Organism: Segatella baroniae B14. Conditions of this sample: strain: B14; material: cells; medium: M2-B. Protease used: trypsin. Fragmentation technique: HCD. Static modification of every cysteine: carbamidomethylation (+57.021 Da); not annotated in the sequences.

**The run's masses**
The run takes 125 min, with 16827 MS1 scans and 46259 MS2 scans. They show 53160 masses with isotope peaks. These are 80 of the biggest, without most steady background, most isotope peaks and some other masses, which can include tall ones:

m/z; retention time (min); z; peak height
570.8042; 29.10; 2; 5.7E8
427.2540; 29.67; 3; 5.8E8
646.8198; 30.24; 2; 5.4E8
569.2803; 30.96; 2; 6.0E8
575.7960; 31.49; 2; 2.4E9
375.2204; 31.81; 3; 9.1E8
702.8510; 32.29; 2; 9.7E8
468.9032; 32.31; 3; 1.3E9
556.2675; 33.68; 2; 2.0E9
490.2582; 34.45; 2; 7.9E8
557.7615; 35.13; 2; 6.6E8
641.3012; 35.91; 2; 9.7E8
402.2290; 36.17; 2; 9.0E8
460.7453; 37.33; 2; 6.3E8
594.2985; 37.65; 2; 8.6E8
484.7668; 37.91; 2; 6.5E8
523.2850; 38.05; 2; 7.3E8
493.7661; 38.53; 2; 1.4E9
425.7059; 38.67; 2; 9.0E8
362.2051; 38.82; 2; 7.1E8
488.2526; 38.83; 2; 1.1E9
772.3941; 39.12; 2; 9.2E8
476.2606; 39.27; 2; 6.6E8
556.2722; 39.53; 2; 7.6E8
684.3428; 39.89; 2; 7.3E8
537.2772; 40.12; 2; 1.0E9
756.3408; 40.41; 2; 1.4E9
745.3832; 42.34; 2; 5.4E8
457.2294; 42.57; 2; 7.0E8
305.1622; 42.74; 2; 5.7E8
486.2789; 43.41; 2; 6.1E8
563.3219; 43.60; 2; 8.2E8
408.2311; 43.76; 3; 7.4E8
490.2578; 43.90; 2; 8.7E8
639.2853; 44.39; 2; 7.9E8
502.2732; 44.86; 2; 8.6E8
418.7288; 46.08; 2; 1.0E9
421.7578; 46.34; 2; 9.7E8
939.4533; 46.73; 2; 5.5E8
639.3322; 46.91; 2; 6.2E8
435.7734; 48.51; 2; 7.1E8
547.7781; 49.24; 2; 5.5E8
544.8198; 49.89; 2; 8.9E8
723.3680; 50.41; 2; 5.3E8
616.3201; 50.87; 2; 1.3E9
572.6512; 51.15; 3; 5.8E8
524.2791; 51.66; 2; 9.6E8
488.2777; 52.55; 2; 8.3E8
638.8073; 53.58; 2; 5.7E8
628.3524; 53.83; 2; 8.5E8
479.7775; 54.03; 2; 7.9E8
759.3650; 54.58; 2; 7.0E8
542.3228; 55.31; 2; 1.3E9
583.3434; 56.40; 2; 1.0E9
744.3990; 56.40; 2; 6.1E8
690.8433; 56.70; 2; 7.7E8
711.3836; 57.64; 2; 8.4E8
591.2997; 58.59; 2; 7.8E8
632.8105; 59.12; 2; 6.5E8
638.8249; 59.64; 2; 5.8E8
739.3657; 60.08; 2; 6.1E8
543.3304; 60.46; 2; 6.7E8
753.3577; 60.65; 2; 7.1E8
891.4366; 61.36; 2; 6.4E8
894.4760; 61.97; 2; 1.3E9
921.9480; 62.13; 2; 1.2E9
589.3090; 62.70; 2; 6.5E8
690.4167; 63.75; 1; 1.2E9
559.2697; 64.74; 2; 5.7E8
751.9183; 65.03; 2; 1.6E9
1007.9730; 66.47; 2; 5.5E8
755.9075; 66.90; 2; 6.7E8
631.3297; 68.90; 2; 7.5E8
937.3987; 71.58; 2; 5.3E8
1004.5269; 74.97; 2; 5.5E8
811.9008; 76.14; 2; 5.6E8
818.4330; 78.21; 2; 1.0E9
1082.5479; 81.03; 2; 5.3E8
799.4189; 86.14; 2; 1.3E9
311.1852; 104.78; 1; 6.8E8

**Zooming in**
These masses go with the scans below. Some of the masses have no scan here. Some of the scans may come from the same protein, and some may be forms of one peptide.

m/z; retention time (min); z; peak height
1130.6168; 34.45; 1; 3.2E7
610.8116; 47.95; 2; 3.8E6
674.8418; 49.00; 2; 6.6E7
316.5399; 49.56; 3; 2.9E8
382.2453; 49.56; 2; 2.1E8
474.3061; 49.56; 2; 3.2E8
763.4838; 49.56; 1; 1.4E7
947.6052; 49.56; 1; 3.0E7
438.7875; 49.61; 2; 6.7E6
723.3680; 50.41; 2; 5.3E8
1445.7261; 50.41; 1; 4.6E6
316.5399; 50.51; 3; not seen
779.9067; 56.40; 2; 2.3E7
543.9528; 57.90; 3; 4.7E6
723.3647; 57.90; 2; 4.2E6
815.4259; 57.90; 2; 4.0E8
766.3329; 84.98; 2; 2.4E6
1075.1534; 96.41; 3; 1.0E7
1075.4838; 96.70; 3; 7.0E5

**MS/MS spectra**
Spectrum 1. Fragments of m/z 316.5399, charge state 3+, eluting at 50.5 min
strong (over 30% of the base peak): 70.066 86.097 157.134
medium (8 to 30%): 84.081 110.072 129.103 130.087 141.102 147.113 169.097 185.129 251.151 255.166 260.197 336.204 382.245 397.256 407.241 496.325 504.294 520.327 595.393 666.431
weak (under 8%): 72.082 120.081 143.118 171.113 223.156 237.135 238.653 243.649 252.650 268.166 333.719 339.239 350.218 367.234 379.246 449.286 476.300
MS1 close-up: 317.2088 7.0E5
Fragment annotation:
- immonium P, 70.066
- immonium V, 72.082
- immonium K-NH3, 84.081
- immonium L/I, 86.097
- immonium H, 110.072
- y1-H2O+, 129.103
- y1-NH3+, 130.087
- int(PA-CO), 141.102
- int(AV-CO), 143.118
- y1+, 147.113
- a2+, 157.134
- int(PA), 169.097
- int(AV), 171.113
- b2+, 185.129
- int(HI-CO), 223.156
- int(VH), 237.135
- int(HI), 251.151
- y7+++, 255.166
- y2+, 260.197
- int(PAV), 268.166
- y6++, 333.719
- int(VVH), 336.204
- int(VHI), 350.218
- int(PAVV), 367.234
- y3-H2O+, 379.246
- y7++, 382.245
- y3+, 397.256
- int(AVVH), 407.241
- int(VVHI), 449.286
- y4+, 496.325
- int(PAVVH), 504.294
- y5+, 595.393
- y6+, 666.431
What it could be:
#1 ALPAVVHIK (99%)
Protein: Probable periplasmic serine endoprotease DegP-like (htrA, D8DWJ3, Segatella baroniae)

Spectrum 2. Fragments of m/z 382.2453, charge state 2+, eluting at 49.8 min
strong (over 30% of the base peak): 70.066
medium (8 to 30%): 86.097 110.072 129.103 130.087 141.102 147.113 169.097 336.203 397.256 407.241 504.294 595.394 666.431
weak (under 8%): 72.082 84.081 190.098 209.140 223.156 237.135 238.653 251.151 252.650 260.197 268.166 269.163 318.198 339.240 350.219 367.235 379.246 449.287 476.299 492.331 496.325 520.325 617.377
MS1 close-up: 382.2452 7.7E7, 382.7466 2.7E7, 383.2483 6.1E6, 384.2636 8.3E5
Relative to scan 1, the neutral mass is about 184.12 Da lighter. Shared peaks include scan 1's y1+, y2+, y3+, y4+, y5+ and y6+.
Fragment annotation:
- immonium P, 70.066
- immonium V, 72.082
- immonium K-NH3, 84.081
- immonium L/I, 86.097
- immonium H, 110.072
- y1-H2O+, 129.103
- y1-NH3+, 130.087
- a2+, 141.102
- y1+, 147.113
- b2+, 169.097
- int(VH-CO), 209.140
- int(HI-CO), 223.156
- int(VH), 237.135
- int(HI), 251.151
- b5++, 252.650
- y2+, 260.197
- b3+, 268.166
- int(VVH), 336.203
- a4+, 339.240
- int(VHI), 350.219
- b4+, 367.235
- y3-H2O+, 379.246
- y3+, 397.256
- int(AVVH), 407.241
- int(VVHI), 449.287
- a5+, 476.299
- y4+, 496.325
- b5+, 504.294
- y5+, 595.394
- b6+, 617.377
- y6+, 666.431
What it could be:
#1 PAVVHIK (99%)
Protein: Probable periplasmic serine endoprotease DegP-like (htrA, D8DWJ3, Segatella baroniae)

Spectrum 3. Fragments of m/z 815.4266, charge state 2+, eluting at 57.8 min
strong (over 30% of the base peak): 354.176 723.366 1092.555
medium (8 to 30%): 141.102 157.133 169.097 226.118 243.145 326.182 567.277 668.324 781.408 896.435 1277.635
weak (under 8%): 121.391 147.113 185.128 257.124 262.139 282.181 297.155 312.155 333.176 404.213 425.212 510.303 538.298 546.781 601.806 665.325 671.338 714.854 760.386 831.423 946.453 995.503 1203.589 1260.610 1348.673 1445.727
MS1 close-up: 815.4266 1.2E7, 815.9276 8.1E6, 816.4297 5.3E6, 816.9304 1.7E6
Fragment annotation:
- int(PA-CO), 141.102
- y1+, 147.113
- a2+, 157.133
- int(PA), 169.097
- b2+, 185.128
- int(QP), 226.118
- int(AGQ), 257.124
- y2+, 262.139
- b3+, 282.181
- int(PVD), 312.155
- y3+, 333.176
- int(PAGQ), 354.176
- y4+, 404.213
- a6+, 510.303
- b6+, 538.298
- y10++, 546.781
- y5+, 567.277
- y11-H2O++, 601.806
- y6+, 668.324
- y14-NH3++, 714.854
- y14++, 723.366
- y7+, 781.408
- y8+, 896.435
- y9+, 995.503
- y10+, 1092.555
- y11-NH3+, 1203.589
- y12-NH3+, 1260.610
- y12+, 1277.635
- y13+, 1348.673
- y14+, 1445.727
What it could be:
#1 ALPAGQPVDLTYAADK (99%)
Protein: Probable periplasmic serine endoprotease DegP-like (htrA, D8DWJ3, Segatella baroniae)

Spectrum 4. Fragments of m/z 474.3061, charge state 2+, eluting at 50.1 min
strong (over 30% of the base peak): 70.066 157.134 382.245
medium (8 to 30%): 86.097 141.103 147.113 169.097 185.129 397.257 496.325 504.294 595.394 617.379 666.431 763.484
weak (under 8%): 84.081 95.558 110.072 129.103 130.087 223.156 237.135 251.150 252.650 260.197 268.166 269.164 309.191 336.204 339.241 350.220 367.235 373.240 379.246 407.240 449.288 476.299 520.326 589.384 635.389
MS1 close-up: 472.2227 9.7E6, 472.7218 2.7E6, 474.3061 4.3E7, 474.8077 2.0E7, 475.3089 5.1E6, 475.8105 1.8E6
Same neutral mass as scan 1, in a different charge state and at about the same time. Shared peaks include that scan's b2+, y1+, y2+, y3+, y4+, y5+, y6+ and y7++.
Fragment annotation:
- immonium P, 70.066
- immonium K-NH3, 84.081
- immonium L/I, 86.097
- immonium H, 110.072
- y1-H2O+, 129.103
- y1-NH3+, 130.087
- int(PA-CO), 141.103
- y1+, 147.113
- a2+, 157.134
- int(PA), 169.097
- b2+, 185.129
- int(HI-CO), 223.156
- int(VH), 237.135
- int(HI), 251.150
- y2+, 260.197
- int(PAV), 268.166
- int(VVH), 336.204
- int(VHI), 350.220
- int(PAVV), 367.235
- y3-H2O+, 379.246
- y7++, 382.245
- y3+, 397.257
- int(AVVH), 407.240
- int(VVHI), 449.288
- y4+, 496.325
- int(PAVVH), 504.294
- y5+, 595.394
- int(PAVVHI), 617.379
- y6+, 666.431
- y7+, 763.484
What it could be:
#1 ALPAVVHIK (99%)
Protein: Probable periplasmic serine endoprotease DegP-like (htrA, D8DWJ3, Segatella baroniae)

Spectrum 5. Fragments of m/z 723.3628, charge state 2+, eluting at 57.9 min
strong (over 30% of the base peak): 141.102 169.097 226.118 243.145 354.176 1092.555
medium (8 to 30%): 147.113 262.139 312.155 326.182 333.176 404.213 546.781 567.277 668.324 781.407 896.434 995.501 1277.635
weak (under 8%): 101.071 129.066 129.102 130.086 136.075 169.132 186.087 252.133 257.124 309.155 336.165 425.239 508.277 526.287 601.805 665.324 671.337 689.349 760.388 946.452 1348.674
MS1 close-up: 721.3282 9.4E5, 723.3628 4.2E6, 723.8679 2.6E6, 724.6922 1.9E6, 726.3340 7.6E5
Relative to scan 3, the neutral mass is about 184.13 Da lighter. The two peak together, so the shorter may have broken off the longer in the ion source. Recurring here: scan 3's y6+, y7+, y8+, y9+, y10+, y10++, y12+ and y13+. Shifted by that mass: that scan's b6+ to 354.176 (b4+ here).
Fragment annotation:
- immonium Q, 101.071
- int(AG), 129.066
- y1-H2O+, 129.102
- y1-NH3+, 130.086
- immonium Y, 136.075
- a2+, 141.102
- y1+, 147.113
- b2+, 169.097
- int(GQ), 186.087
- b3+, 226.118
- int(AGQ), 257.124
- y2+, 262.139
- int(PVD), 312.155
- a4+, 326.182
- y3+, 333.176
- b4-H2O+, 336.165
- b4+, 354.176
- y4+, 404.213
- int(PVDL), 425.239
- int(PVDLT), 526.287
- y10++, 546.781
- y5+, 567.277
- y11-H2O++, 601.805
- b7+, 665.324
- y6+, 668.324
- int(PVDLTY), 689.349
- y7+, 781.407
- y8+, 896.434
- y9+, 995.501
- y10+, 1092.555
- y12+, 1277.635
- y13+, 1348.674
What it could be:
#1 PAGQPVDLTYAADK (99%)
Protein: Probable periplasmic serine endoprotease DegP-like (htrA, D8DWJ3, Segatella baroniae)

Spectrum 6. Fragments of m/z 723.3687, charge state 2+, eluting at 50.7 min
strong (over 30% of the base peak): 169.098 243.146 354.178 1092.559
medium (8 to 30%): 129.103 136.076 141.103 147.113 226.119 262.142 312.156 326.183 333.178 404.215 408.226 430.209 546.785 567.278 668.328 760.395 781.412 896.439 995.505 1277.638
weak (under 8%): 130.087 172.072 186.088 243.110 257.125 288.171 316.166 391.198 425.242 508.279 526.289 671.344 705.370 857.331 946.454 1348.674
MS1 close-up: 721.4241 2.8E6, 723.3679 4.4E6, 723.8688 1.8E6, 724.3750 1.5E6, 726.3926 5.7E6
Same precursor as scan 5, but 7 min earlier. The peaks in common include scan 5's y6+, y7+, y8+, y9+, y10+, y10++, y12+ and y13+.
Fragment annotation:
- y1-H2O+, 129.103
- y1-NH3+, 130.087
- immonium Y, 136.076
- a2+, 141.103
- y1+, 147.113
- b2+, 169.098
- int(GQ), 186.088
- b3+, 226.119
- int(AGQ), 257.125
- y2+, 262.142
- int(PVD), 312.156
- a4+, 326.183
- y3+, 333.178
- b4+, 354.178
- y4+, 404.215
- int(PVDL), 425.242
- int(PVDLT), 526.289
- y10++, 546.785
- y5+, 567.278
- y6+, 668.328
- b8-H2O+, 760.395
- y7+, 781.412
- y8+, 896.439
- y9+, 995.505
- y10+, 1092.559
- y12+, 1277.638
- y13+, 1348.674
What it could be:
#1 PAGQPVDLTYAADK (99%)
Protein: Probable periplasmic serine endoprotease DegP-like (htrA, D8DWJ3, Segatella baroniae)

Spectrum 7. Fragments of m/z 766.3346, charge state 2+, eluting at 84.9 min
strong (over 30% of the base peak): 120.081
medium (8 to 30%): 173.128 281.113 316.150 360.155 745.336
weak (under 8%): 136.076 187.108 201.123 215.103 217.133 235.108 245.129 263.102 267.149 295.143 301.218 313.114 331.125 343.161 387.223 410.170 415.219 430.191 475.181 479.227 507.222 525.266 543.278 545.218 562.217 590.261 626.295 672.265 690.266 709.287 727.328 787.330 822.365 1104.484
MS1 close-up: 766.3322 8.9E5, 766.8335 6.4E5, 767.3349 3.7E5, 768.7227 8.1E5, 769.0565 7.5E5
Fragment annotation:
- immonium F, 120.081
- a2+, 173.128
- int(VD-CO), 187.108
- b2+, 201.123
- int(VD), 215.103
- int(PF-CO), 217.133
- int(PF), 245.129
- y2-H2O+, 263.102
- int(FF-CO), 267.149
- y2+, 281.113
- int(FF), 295.143
- int(QSD-H2O), 313.114
- b3+, 316.150
- int(QSD), 331.125
- int(DVQ), 343.161
- int(DPF), 360.155
- a4+, 387.223
- y3-H2O+, 410.170
- b4+, 415.219
- int(DVQS), 430.191
- int(DPFD), 475.181
- int(PFDF), 507.222
- b5-H2O+, 525.266
- b5+, 543.278
- y5-H2O+, 672.265
- b7-H2O+, 727.328
- b7+, 745.336
- y6+, 787.330
- b10+, 1104.484
What it could be:
#1 TVDVQSDPFDFFD (99%)
Protein: Probable periplasmic serine endoprotease DegP-like (htrA, D8DWJ3, Segatella baroniae)

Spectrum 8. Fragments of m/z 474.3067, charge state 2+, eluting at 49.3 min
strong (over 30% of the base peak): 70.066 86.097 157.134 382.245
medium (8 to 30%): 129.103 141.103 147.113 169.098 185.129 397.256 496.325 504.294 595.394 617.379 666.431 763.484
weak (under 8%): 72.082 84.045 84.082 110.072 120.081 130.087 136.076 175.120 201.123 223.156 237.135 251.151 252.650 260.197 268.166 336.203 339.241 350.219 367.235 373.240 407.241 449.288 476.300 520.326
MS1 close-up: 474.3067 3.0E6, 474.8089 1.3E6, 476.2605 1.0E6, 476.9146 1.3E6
Same neutral mass as scan 1, in a different charge state. The peaks in common include scan 1's b2+, y1+, y2+, y3+, y4+, y5+, y6+ and y7++.
Fragment annotation:
- immonium P, 70.066
- immonium V, 72.082
- immonium K-NH3, 84.082
- immonium L/I, 86.097
- immonium H, 110.072
- y1-H2O+, 129.103
- y1-NH3+, 130.087
- int(PA-CO), 141.103
- y1+, 147.113
- a2+, 157.134
- int(PA), 169.098
- b2+, 185.129
- int(HI-CO), 223.156
- int(VH), 237.135
- int(HI), 251.151
- y2+, 260.197
- int(PAV), 268.166
- int(VVH), 336.203
- int(VHI), 350.219
- int(PAVV), 367.235
- y7++, 382.245
- y3+, 397.256
- int(AVVH), 407.241
- int(VVHI), 449.288
- y4+, 496.325
- int(PAVVH), 504.294
- y5+, 595.394
- int(PAVVHI), 617.379
- y6+, 666.431
- y7+, 763.484
What it could be:
#1 ALPAVVHIK (99%)
Protein: Probable periplasmic serine endoprotease DegP-like (htrA, D8DWJ3, Segatella baroniae)

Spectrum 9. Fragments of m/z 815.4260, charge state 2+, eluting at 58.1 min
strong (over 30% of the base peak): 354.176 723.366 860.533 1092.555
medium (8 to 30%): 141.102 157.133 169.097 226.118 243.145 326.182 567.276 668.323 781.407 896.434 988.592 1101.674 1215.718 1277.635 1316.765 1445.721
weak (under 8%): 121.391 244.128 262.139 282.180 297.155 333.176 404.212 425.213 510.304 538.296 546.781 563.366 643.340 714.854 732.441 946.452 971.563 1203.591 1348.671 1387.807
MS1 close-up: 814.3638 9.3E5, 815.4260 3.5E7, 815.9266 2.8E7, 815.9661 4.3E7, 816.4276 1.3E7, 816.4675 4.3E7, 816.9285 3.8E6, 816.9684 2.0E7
Same precursor as scan 3 and at about the same time. The peaks in common include scan 3's y7+, y8+, y10+, y10++, y12+, y13+, y14+ and y14++.
Fragment annotation:
- int(PA-CO), 141.102
- a2+, 157.133
- int(PA), 169.097
- int(QP), 226.118
- y2-H2O+, 244.128
- y2+, 262.139
- b3+, 282.180
- y3+, 333.176
- int(PAGQ), 354.176
- y4+, 404.212
- a6+, 510.304
- b6+, 538.296
- y10++, 546.781
- y5+, 567.276
- y6+, 668.323
- y14-NH3++, 714.854
- y14++, 723.366
- y7+, 781.407
- y8+, 896.434
- y10+, 1092.555
- y11-NH3+, 1203.591
- y12+, 1277.635
- y13+, 1348.671
- y14+, 1445.721
What it could be:
#1 ALPAGQPVDLTYAADK (99%)
Protein: Probable periplasmic serine endoprotease DegP-like (htrA, D8DWJ3, Segatella baroniae)

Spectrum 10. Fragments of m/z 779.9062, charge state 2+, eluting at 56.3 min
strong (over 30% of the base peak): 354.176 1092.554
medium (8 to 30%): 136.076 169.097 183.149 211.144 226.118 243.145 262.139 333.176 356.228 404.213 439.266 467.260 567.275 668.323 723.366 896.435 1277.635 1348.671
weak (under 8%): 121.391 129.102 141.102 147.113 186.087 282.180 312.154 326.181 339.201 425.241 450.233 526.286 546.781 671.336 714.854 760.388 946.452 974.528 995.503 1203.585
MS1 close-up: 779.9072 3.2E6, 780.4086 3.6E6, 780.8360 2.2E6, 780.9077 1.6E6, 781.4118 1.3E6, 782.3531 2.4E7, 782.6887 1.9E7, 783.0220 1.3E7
Compared with scan 9, this peptide measures about 71.04 Da lighter. Recurring here: that scan's y5+, y6+, y8+, y10+, y10++, y12+, y13+ and y14++. Moved by the same mass: that scan's b3+ to 211.144 (b2+ here), b6+ to 467.260 (b5+ here).
Fragment annotation:
- y1-H2O+, 129.102
- immonium Y, 136.076
- int(PA-CO), 141.102
- y1+, 147.113
- int(PA), 169.097
- a2+, 183.149
- int(GQ), 186.087
- b2+, 211.144
- int(QP), 226.118
- y2+, 262.139
- b3+, 282.180
- int(PVD), 312.154
- y3+, 333.176
- b4+, 339.201
- int(PAGQ), 354.176
- y4+, 404.213
- int(PVDL), 425.241
- a5+, 439.266
- b5-NH3+, 450.233
- b5+, 467.260
- int(PVDLT), 526.286
- y10++, 546.781
- y5+, 567.275
- y6+, 668.323
- y14-NH3++, 714.854
- y14++, 723.366
- y8+, 896.435
- b10-H2O+, 974.528
- y9+, 995.503
- y10+, 1092.554
- y11-NH3+, 1203.585
- y12+, 1277.635
- y13+, 1348.671
What it could be:
#1 LPAGQPVDLTYAADK (99%)
Protein: Probable periplasmic serine endoprotease DegP-like (htrA, D8DWJ3, Segatella baroniae)

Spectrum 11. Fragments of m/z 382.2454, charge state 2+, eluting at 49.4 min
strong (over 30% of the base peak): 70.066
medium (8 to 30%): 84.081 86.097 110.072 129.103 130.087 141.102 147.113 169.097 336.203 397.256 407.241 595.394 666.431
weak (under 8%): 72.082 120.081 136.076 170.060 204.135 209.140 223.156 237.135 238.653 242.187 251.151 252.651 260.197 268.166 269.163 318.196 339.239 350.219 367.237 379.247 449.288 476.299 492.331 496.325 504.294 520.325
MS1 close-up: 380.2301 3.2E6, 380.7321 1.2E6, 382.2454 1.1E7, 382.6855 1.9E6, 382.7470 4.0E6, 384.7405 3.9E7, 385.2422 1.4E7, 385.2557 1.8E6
Same precursor as scan 2 and at about the same time. Recurring here: that scan's b5+, b5++, y1+, y2+, y3+, y4+, y5+ and y6+.
Fragment annotation:
- immonium P, 70.066
- immonium V, 72.082
- immonium K-NH3, 84.081
- immonium L/I, 86.097
- immonium H, 110.072
- y1-H2O+, 129.103
- y1-NH3+, 130.087
- a2+, 141.102
- y1+, 147.113
- b2+, 169.097
- int(VH-CO), 209.140
- int(HI-CO), 223.156
- int(VH), 237.135
- y2-H2O+, 242.187
- int(HI), 251.151
- b5++, 252.651
- y2+, 260.197
- b3+, 268.166
- int(VVH), 336.203
- a4+, 339.239
- int(VHI), 350.219
- b4+, 367.237
- y3-H2O+, 379.247
- y3+, 397.256
- int(AVVH), 407.241
- int(VVHI), 449.288
- a5+, 476.299
- y4+, 496.325
- b5+, 504.294
- y5+, 595.394
- y6+, 666.431
What it could be:
#1 PAVVHIK (99%)
Protein: Probable periplasmic serine endoprotease DegP-like (htrA, D8DWJ3, Segatella baroniae)

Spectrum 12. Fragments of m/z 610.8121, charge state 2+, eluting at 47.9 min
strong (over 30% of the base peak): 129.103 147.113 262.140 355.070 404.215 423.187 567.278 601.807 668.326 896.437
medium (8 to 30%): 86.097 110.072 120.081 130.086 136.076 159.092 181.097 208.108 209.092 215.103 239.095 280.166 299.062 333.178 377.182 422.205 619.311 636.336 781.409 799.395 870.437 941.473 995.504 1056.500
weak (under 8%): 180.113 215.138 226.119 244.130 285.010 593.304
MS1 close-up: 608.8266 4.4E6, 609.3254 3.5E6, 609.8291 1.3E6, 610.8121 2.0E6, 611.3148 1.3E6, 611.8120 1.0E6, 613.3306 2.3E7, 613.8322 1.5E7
Compared with scan 5, the neutral mass is about 225.10 Da lighter. Recurring here: that scan's y2+, y3+, y4+, y5+, y6+, y7+, y8+ and y9+.
Fragment annotation:
- immonium L/I, 86.097
- y1-H2O+, 129.103
- y1-NH3+, 130.086
- immonium Y, 136.076
- y1+, 147.113
- b2-H2O+, 208.108
- b2-NH3+, 209.092
- int(VD), 215.103
- int(LT), 215.138
- b2+, 226.119
- y2-H2O+, 244.130
- y2+, 262.140
- y3+, 333.178
- y4+, 404.215
- b4-H2O+, 422.205
- b4-NH3+, 423.187
- y5+, 567.278
- p-H2O++, 601.807
- b6-H2O+, 636.336
- y6+, 668.326
- y7+, 781.409
- b7-H2O+, 799.395
- b8-H2O+, 870.437
- y8+, 896.437
- b9-H2O+, 941.473
- y9+, 995.504
- b10-H2O+, 1056.500
What it could be:
#1 QPVDLTYAADK (99%)
Protein: Probable periplasmic serine endoprotease DegP-like (htrA, D8DWJ3, Segatella baroniae)

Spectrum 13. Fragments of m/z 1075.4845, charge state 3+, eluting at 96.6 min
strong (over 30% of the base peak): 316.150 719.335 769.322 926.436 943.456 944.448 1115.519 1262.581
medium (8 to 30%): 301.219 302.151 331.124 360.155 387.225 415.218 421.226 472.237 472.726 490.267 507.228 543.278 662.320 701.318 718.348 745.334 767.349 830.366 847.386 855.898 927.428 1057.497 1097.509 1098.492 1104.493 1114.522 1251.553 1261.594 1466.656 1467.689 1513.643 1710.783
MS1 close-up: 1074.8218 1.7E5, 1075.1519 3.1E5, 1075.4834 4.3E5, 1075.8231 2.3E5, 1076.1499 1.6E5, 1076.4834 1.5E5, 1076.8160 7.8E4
Fragment annotation:
- int(PFG), 302.151
- b3+, 316.150
- int(QSD), 331.124
- int(DPF), 360.155
- a4+, 387.225
- b4+, 415.218
- y10++, 472.726
- y5+, 490.267
- int(PFDF), 507.228
- b5+, 543.278
- y7+, 662.320
- y8-H2O+, 701.318
- y8+, 719.335
- b7+, 745.334
- int(PFDFFD), 769.322
- y9-NH3+, 830.366
- y9+, 847.386
- y17++, 855.898
- y10-H2O+, 926.436
- y10-NH3+, 927.428
- y10+, 944.448
- y12-H2O+, 1097.509
- y12-NH3+, 1098.492
- b10+, 1104.493
- y12+, 1115.519
- b11+, 1251.553
- y13+, 1262.581
- y15+, 1466.656
- b13+, 1513.643
- y17+, 1710.783
What it could be:
#1 TVDVQSDPFDFFDPFGFFGNPQGGN(+0.98)GGTQK via the M+1 peak (90%)
Protein: Probable periplasmic serine endoprotease DegP-like (htrA, D8DWJ3, Segatella baroniae)

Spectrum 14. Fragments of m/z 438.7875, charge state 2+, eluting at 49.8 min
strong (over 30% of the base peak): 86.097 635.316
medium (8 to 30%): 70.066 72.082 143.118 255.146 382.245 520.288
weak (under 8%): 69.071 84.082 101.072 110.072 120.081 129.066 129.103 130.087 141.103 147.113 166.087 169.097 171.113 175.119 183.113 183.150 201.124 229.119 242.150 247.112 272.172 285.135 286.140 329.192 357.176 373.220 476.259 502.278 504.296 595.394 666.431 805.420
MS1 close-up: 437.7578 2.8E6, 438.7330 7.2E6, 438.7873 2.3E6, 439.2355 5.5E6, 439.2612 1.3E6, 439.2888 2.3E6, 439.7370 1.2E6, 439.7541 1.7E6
Relative to scan 4, this peptide measures about 71.04 Da lighter. The peaks in common include that scan's y1+, y5+, y6+ and y7++.
Fragment annotation:
- immonium P, 70.066
- immonium V, 72.082
- immonium K-NH3, 84.082
- immonium L/I, 86.097
- immonium H, 110.072
- y1-H2O+, 129.103
- y1-NH3+, 130.087
- int(PA-CO), 141.103
- int(AV-CO), 143.118
- y1+, 147.113
- int(PA), 169.097
- int(AV), 171.113
- a2+, 183.150
- y7++, 382.245
- int(PAVVH), 504.296
- y5+, 595.394
- y6+, 666.431
What it could be:
#1 LPAVVHIK (70%)
Protein: Probable periplasmic serine endoprotease DegP-like (htrA, D8DWJ3, Segatella baroniae), if the peptide is right

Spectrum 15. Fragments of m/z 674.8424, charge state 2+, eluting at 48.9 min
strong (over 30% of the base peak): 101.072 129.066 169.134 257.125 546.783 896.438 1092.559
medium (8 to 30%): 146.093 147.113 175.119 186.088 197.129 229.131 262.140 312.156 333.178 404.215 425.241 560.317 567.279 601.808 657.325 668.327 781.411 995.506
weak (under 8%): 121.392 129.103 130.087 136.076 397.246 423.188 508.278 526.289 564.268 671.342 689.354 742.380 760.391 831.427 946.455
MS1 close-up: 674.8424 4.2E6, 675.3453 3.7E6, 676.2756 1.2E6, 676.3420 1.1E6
Relative to scan 5, this peptide measures about 97.04 Da lighter. The peaks in common include that scan's y4+, y5+, y6+, y7+, y8+, y9+, y10+ and y10++.
Fragment annotation:
- a2+, 101.072
- b2+, 129.066
- y1-H2O+, 129.103
- y1-NH3+, 130.087
- immonium Y, 136.076
- y1+, 147.113
- int(PV-CO), 169.134
- int(GQ), 186.088
- int(PV), 197.129
- a3+, 229.131
- b3+, 257.125
- y2+, 262.140
- int(PVD), 312.156
- y3+, 333.178
- y4+, 404.215
- int(PVDL), 425.241
- int(PVDLT), 526.289
- y10++, 546.783
- y5+, 567.279
- y11-H2O++, 601.808
- y6+, 668.327
- int(PVDLTY), 689.354
- y7+, 781.411
- y8+, 896.438
- y9+, 995.506
- y10+, 1092.559
What it could be:
#1 AGQPVDLTYAADK (99%)
Protein: Probable periplasmic serine endoprotease DegP-like (htrA, D8DWJ3, Segatella baroniae)

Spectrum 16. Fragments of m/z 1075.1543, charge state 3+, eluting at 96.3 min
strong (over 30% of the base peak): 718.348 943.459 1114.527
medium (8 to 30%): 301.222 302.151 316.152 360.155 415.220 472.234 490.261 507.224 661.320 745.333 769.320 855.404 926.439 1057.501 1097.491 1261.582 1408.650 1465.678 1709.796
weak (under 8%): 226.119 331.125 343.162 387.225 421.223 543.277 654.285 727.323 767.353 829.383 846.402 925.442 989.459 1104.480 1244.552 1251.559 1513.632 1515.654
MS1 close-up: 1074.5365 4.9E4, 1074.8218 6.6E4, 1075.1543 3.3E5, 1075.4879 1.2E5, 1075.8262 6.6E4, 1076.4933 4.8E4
Fragment annotation:
- int(PQ), 226.119
- int(PFG), 302.151
- b3+, 316.152
- int(QSD), 331.125
- int(DVQ), 343.162
- int(DPF), 360.155
- a4+, 387.225
- b4+, 415.220
- y10++, 472.234
- y5+, 490.261
- int(PFDF), 507.224
- b5+, 543.277
- y7+, 661.320
- y8+, 718.348
- b7-H2O+, 727.323
- b7+, 745.333
- int(PFDFFD), 769.320
- y9-NH3+, 829.383
- y9+, 846.402
- y17++, 855.404
- y10-H2O+, 925.442
- y10-NH3+, 926.439
- y10+, 943.459
- b9+, 989.459
- y11+, 1057.501
- y12-NH3+, 1097.491
- b10+, 1104.480
- y12+, 1114.527
- y13-NH3+, 1244.552
- b11+, 1251.559
- y13+, 1261.582
- y14+, 1408.650
- y15+, 1465.678
- b13+, 1513.632
- y17+, 1709.796
What it could be:
#1 TVDVQSDPFDFFDPFGFFGNPQGGNGGTQK via the M+1 peak (99%)
Protein: Probable periplasmic serine endoprotease DegP-like (htrA, D8DWJ3, Segatella baroniae)

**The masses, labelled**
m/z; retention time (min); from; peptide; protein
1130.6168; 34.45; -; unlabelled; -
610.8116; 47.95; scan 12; QPVDLTYAADK; htrA
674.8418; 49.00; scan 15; AGQPVDLTYAADK; htrA
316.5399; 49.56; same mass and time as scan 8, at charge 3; ALPAVVHIK; htrA
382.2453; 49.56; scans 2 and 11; PAVVHIK; htrA
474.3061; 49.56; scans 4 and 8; ALPAVVHIK; htrA
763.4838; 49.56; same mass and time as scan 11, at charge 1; PAVVHIK; htrA
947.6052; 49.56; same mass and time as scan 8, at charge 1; ALPAVVHIK; htrA
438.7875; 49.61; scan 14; LPAVVHIK (uncertain); htrA, if the peptide is right
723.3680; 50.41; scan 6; PAGQPVDLTYAADK; htrA
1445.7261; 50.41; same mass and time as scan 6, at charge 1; PAGQPVDLTYAADK; htrA
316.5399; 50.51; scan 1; ALPAVVHIK; htrA
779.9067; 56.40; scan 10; LPAGQPVDLTYAADK; htrA
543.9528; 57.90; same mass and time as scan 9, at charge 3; ALPAGQPVDLTYAADK; htrA
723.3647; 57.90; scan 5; PAGQPVDLTYAADK; htrA
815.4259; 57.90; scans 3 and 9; ALPAGQPVDLTYAADK; htrA
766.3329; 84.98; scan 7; TVDVQSDPFDFFD; htrA
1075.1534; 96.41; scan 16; TVDVQSDPFDFFDPFGFFGNPQGGNGGTQK via the M+1 peak; htrA
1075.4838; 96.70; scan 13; TVDVQSDPFDFFDPFGFFGNPQGGN(+0.98)GGTQK via the M+1 peak; htrA

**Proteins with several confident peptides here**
- Scans 1, 2, 3, 4, 5, 6, 7, 8, 9, 10, 11, 12, 13, 15 and 16: 9 peptides of Probable periplasmic serine endoprotease DegP-like (htrA, D8DWJ3, Segatella baroniae). These scans cover residues 35-59 and 68-97 of its 492 residues. Scan 14 may belong here too.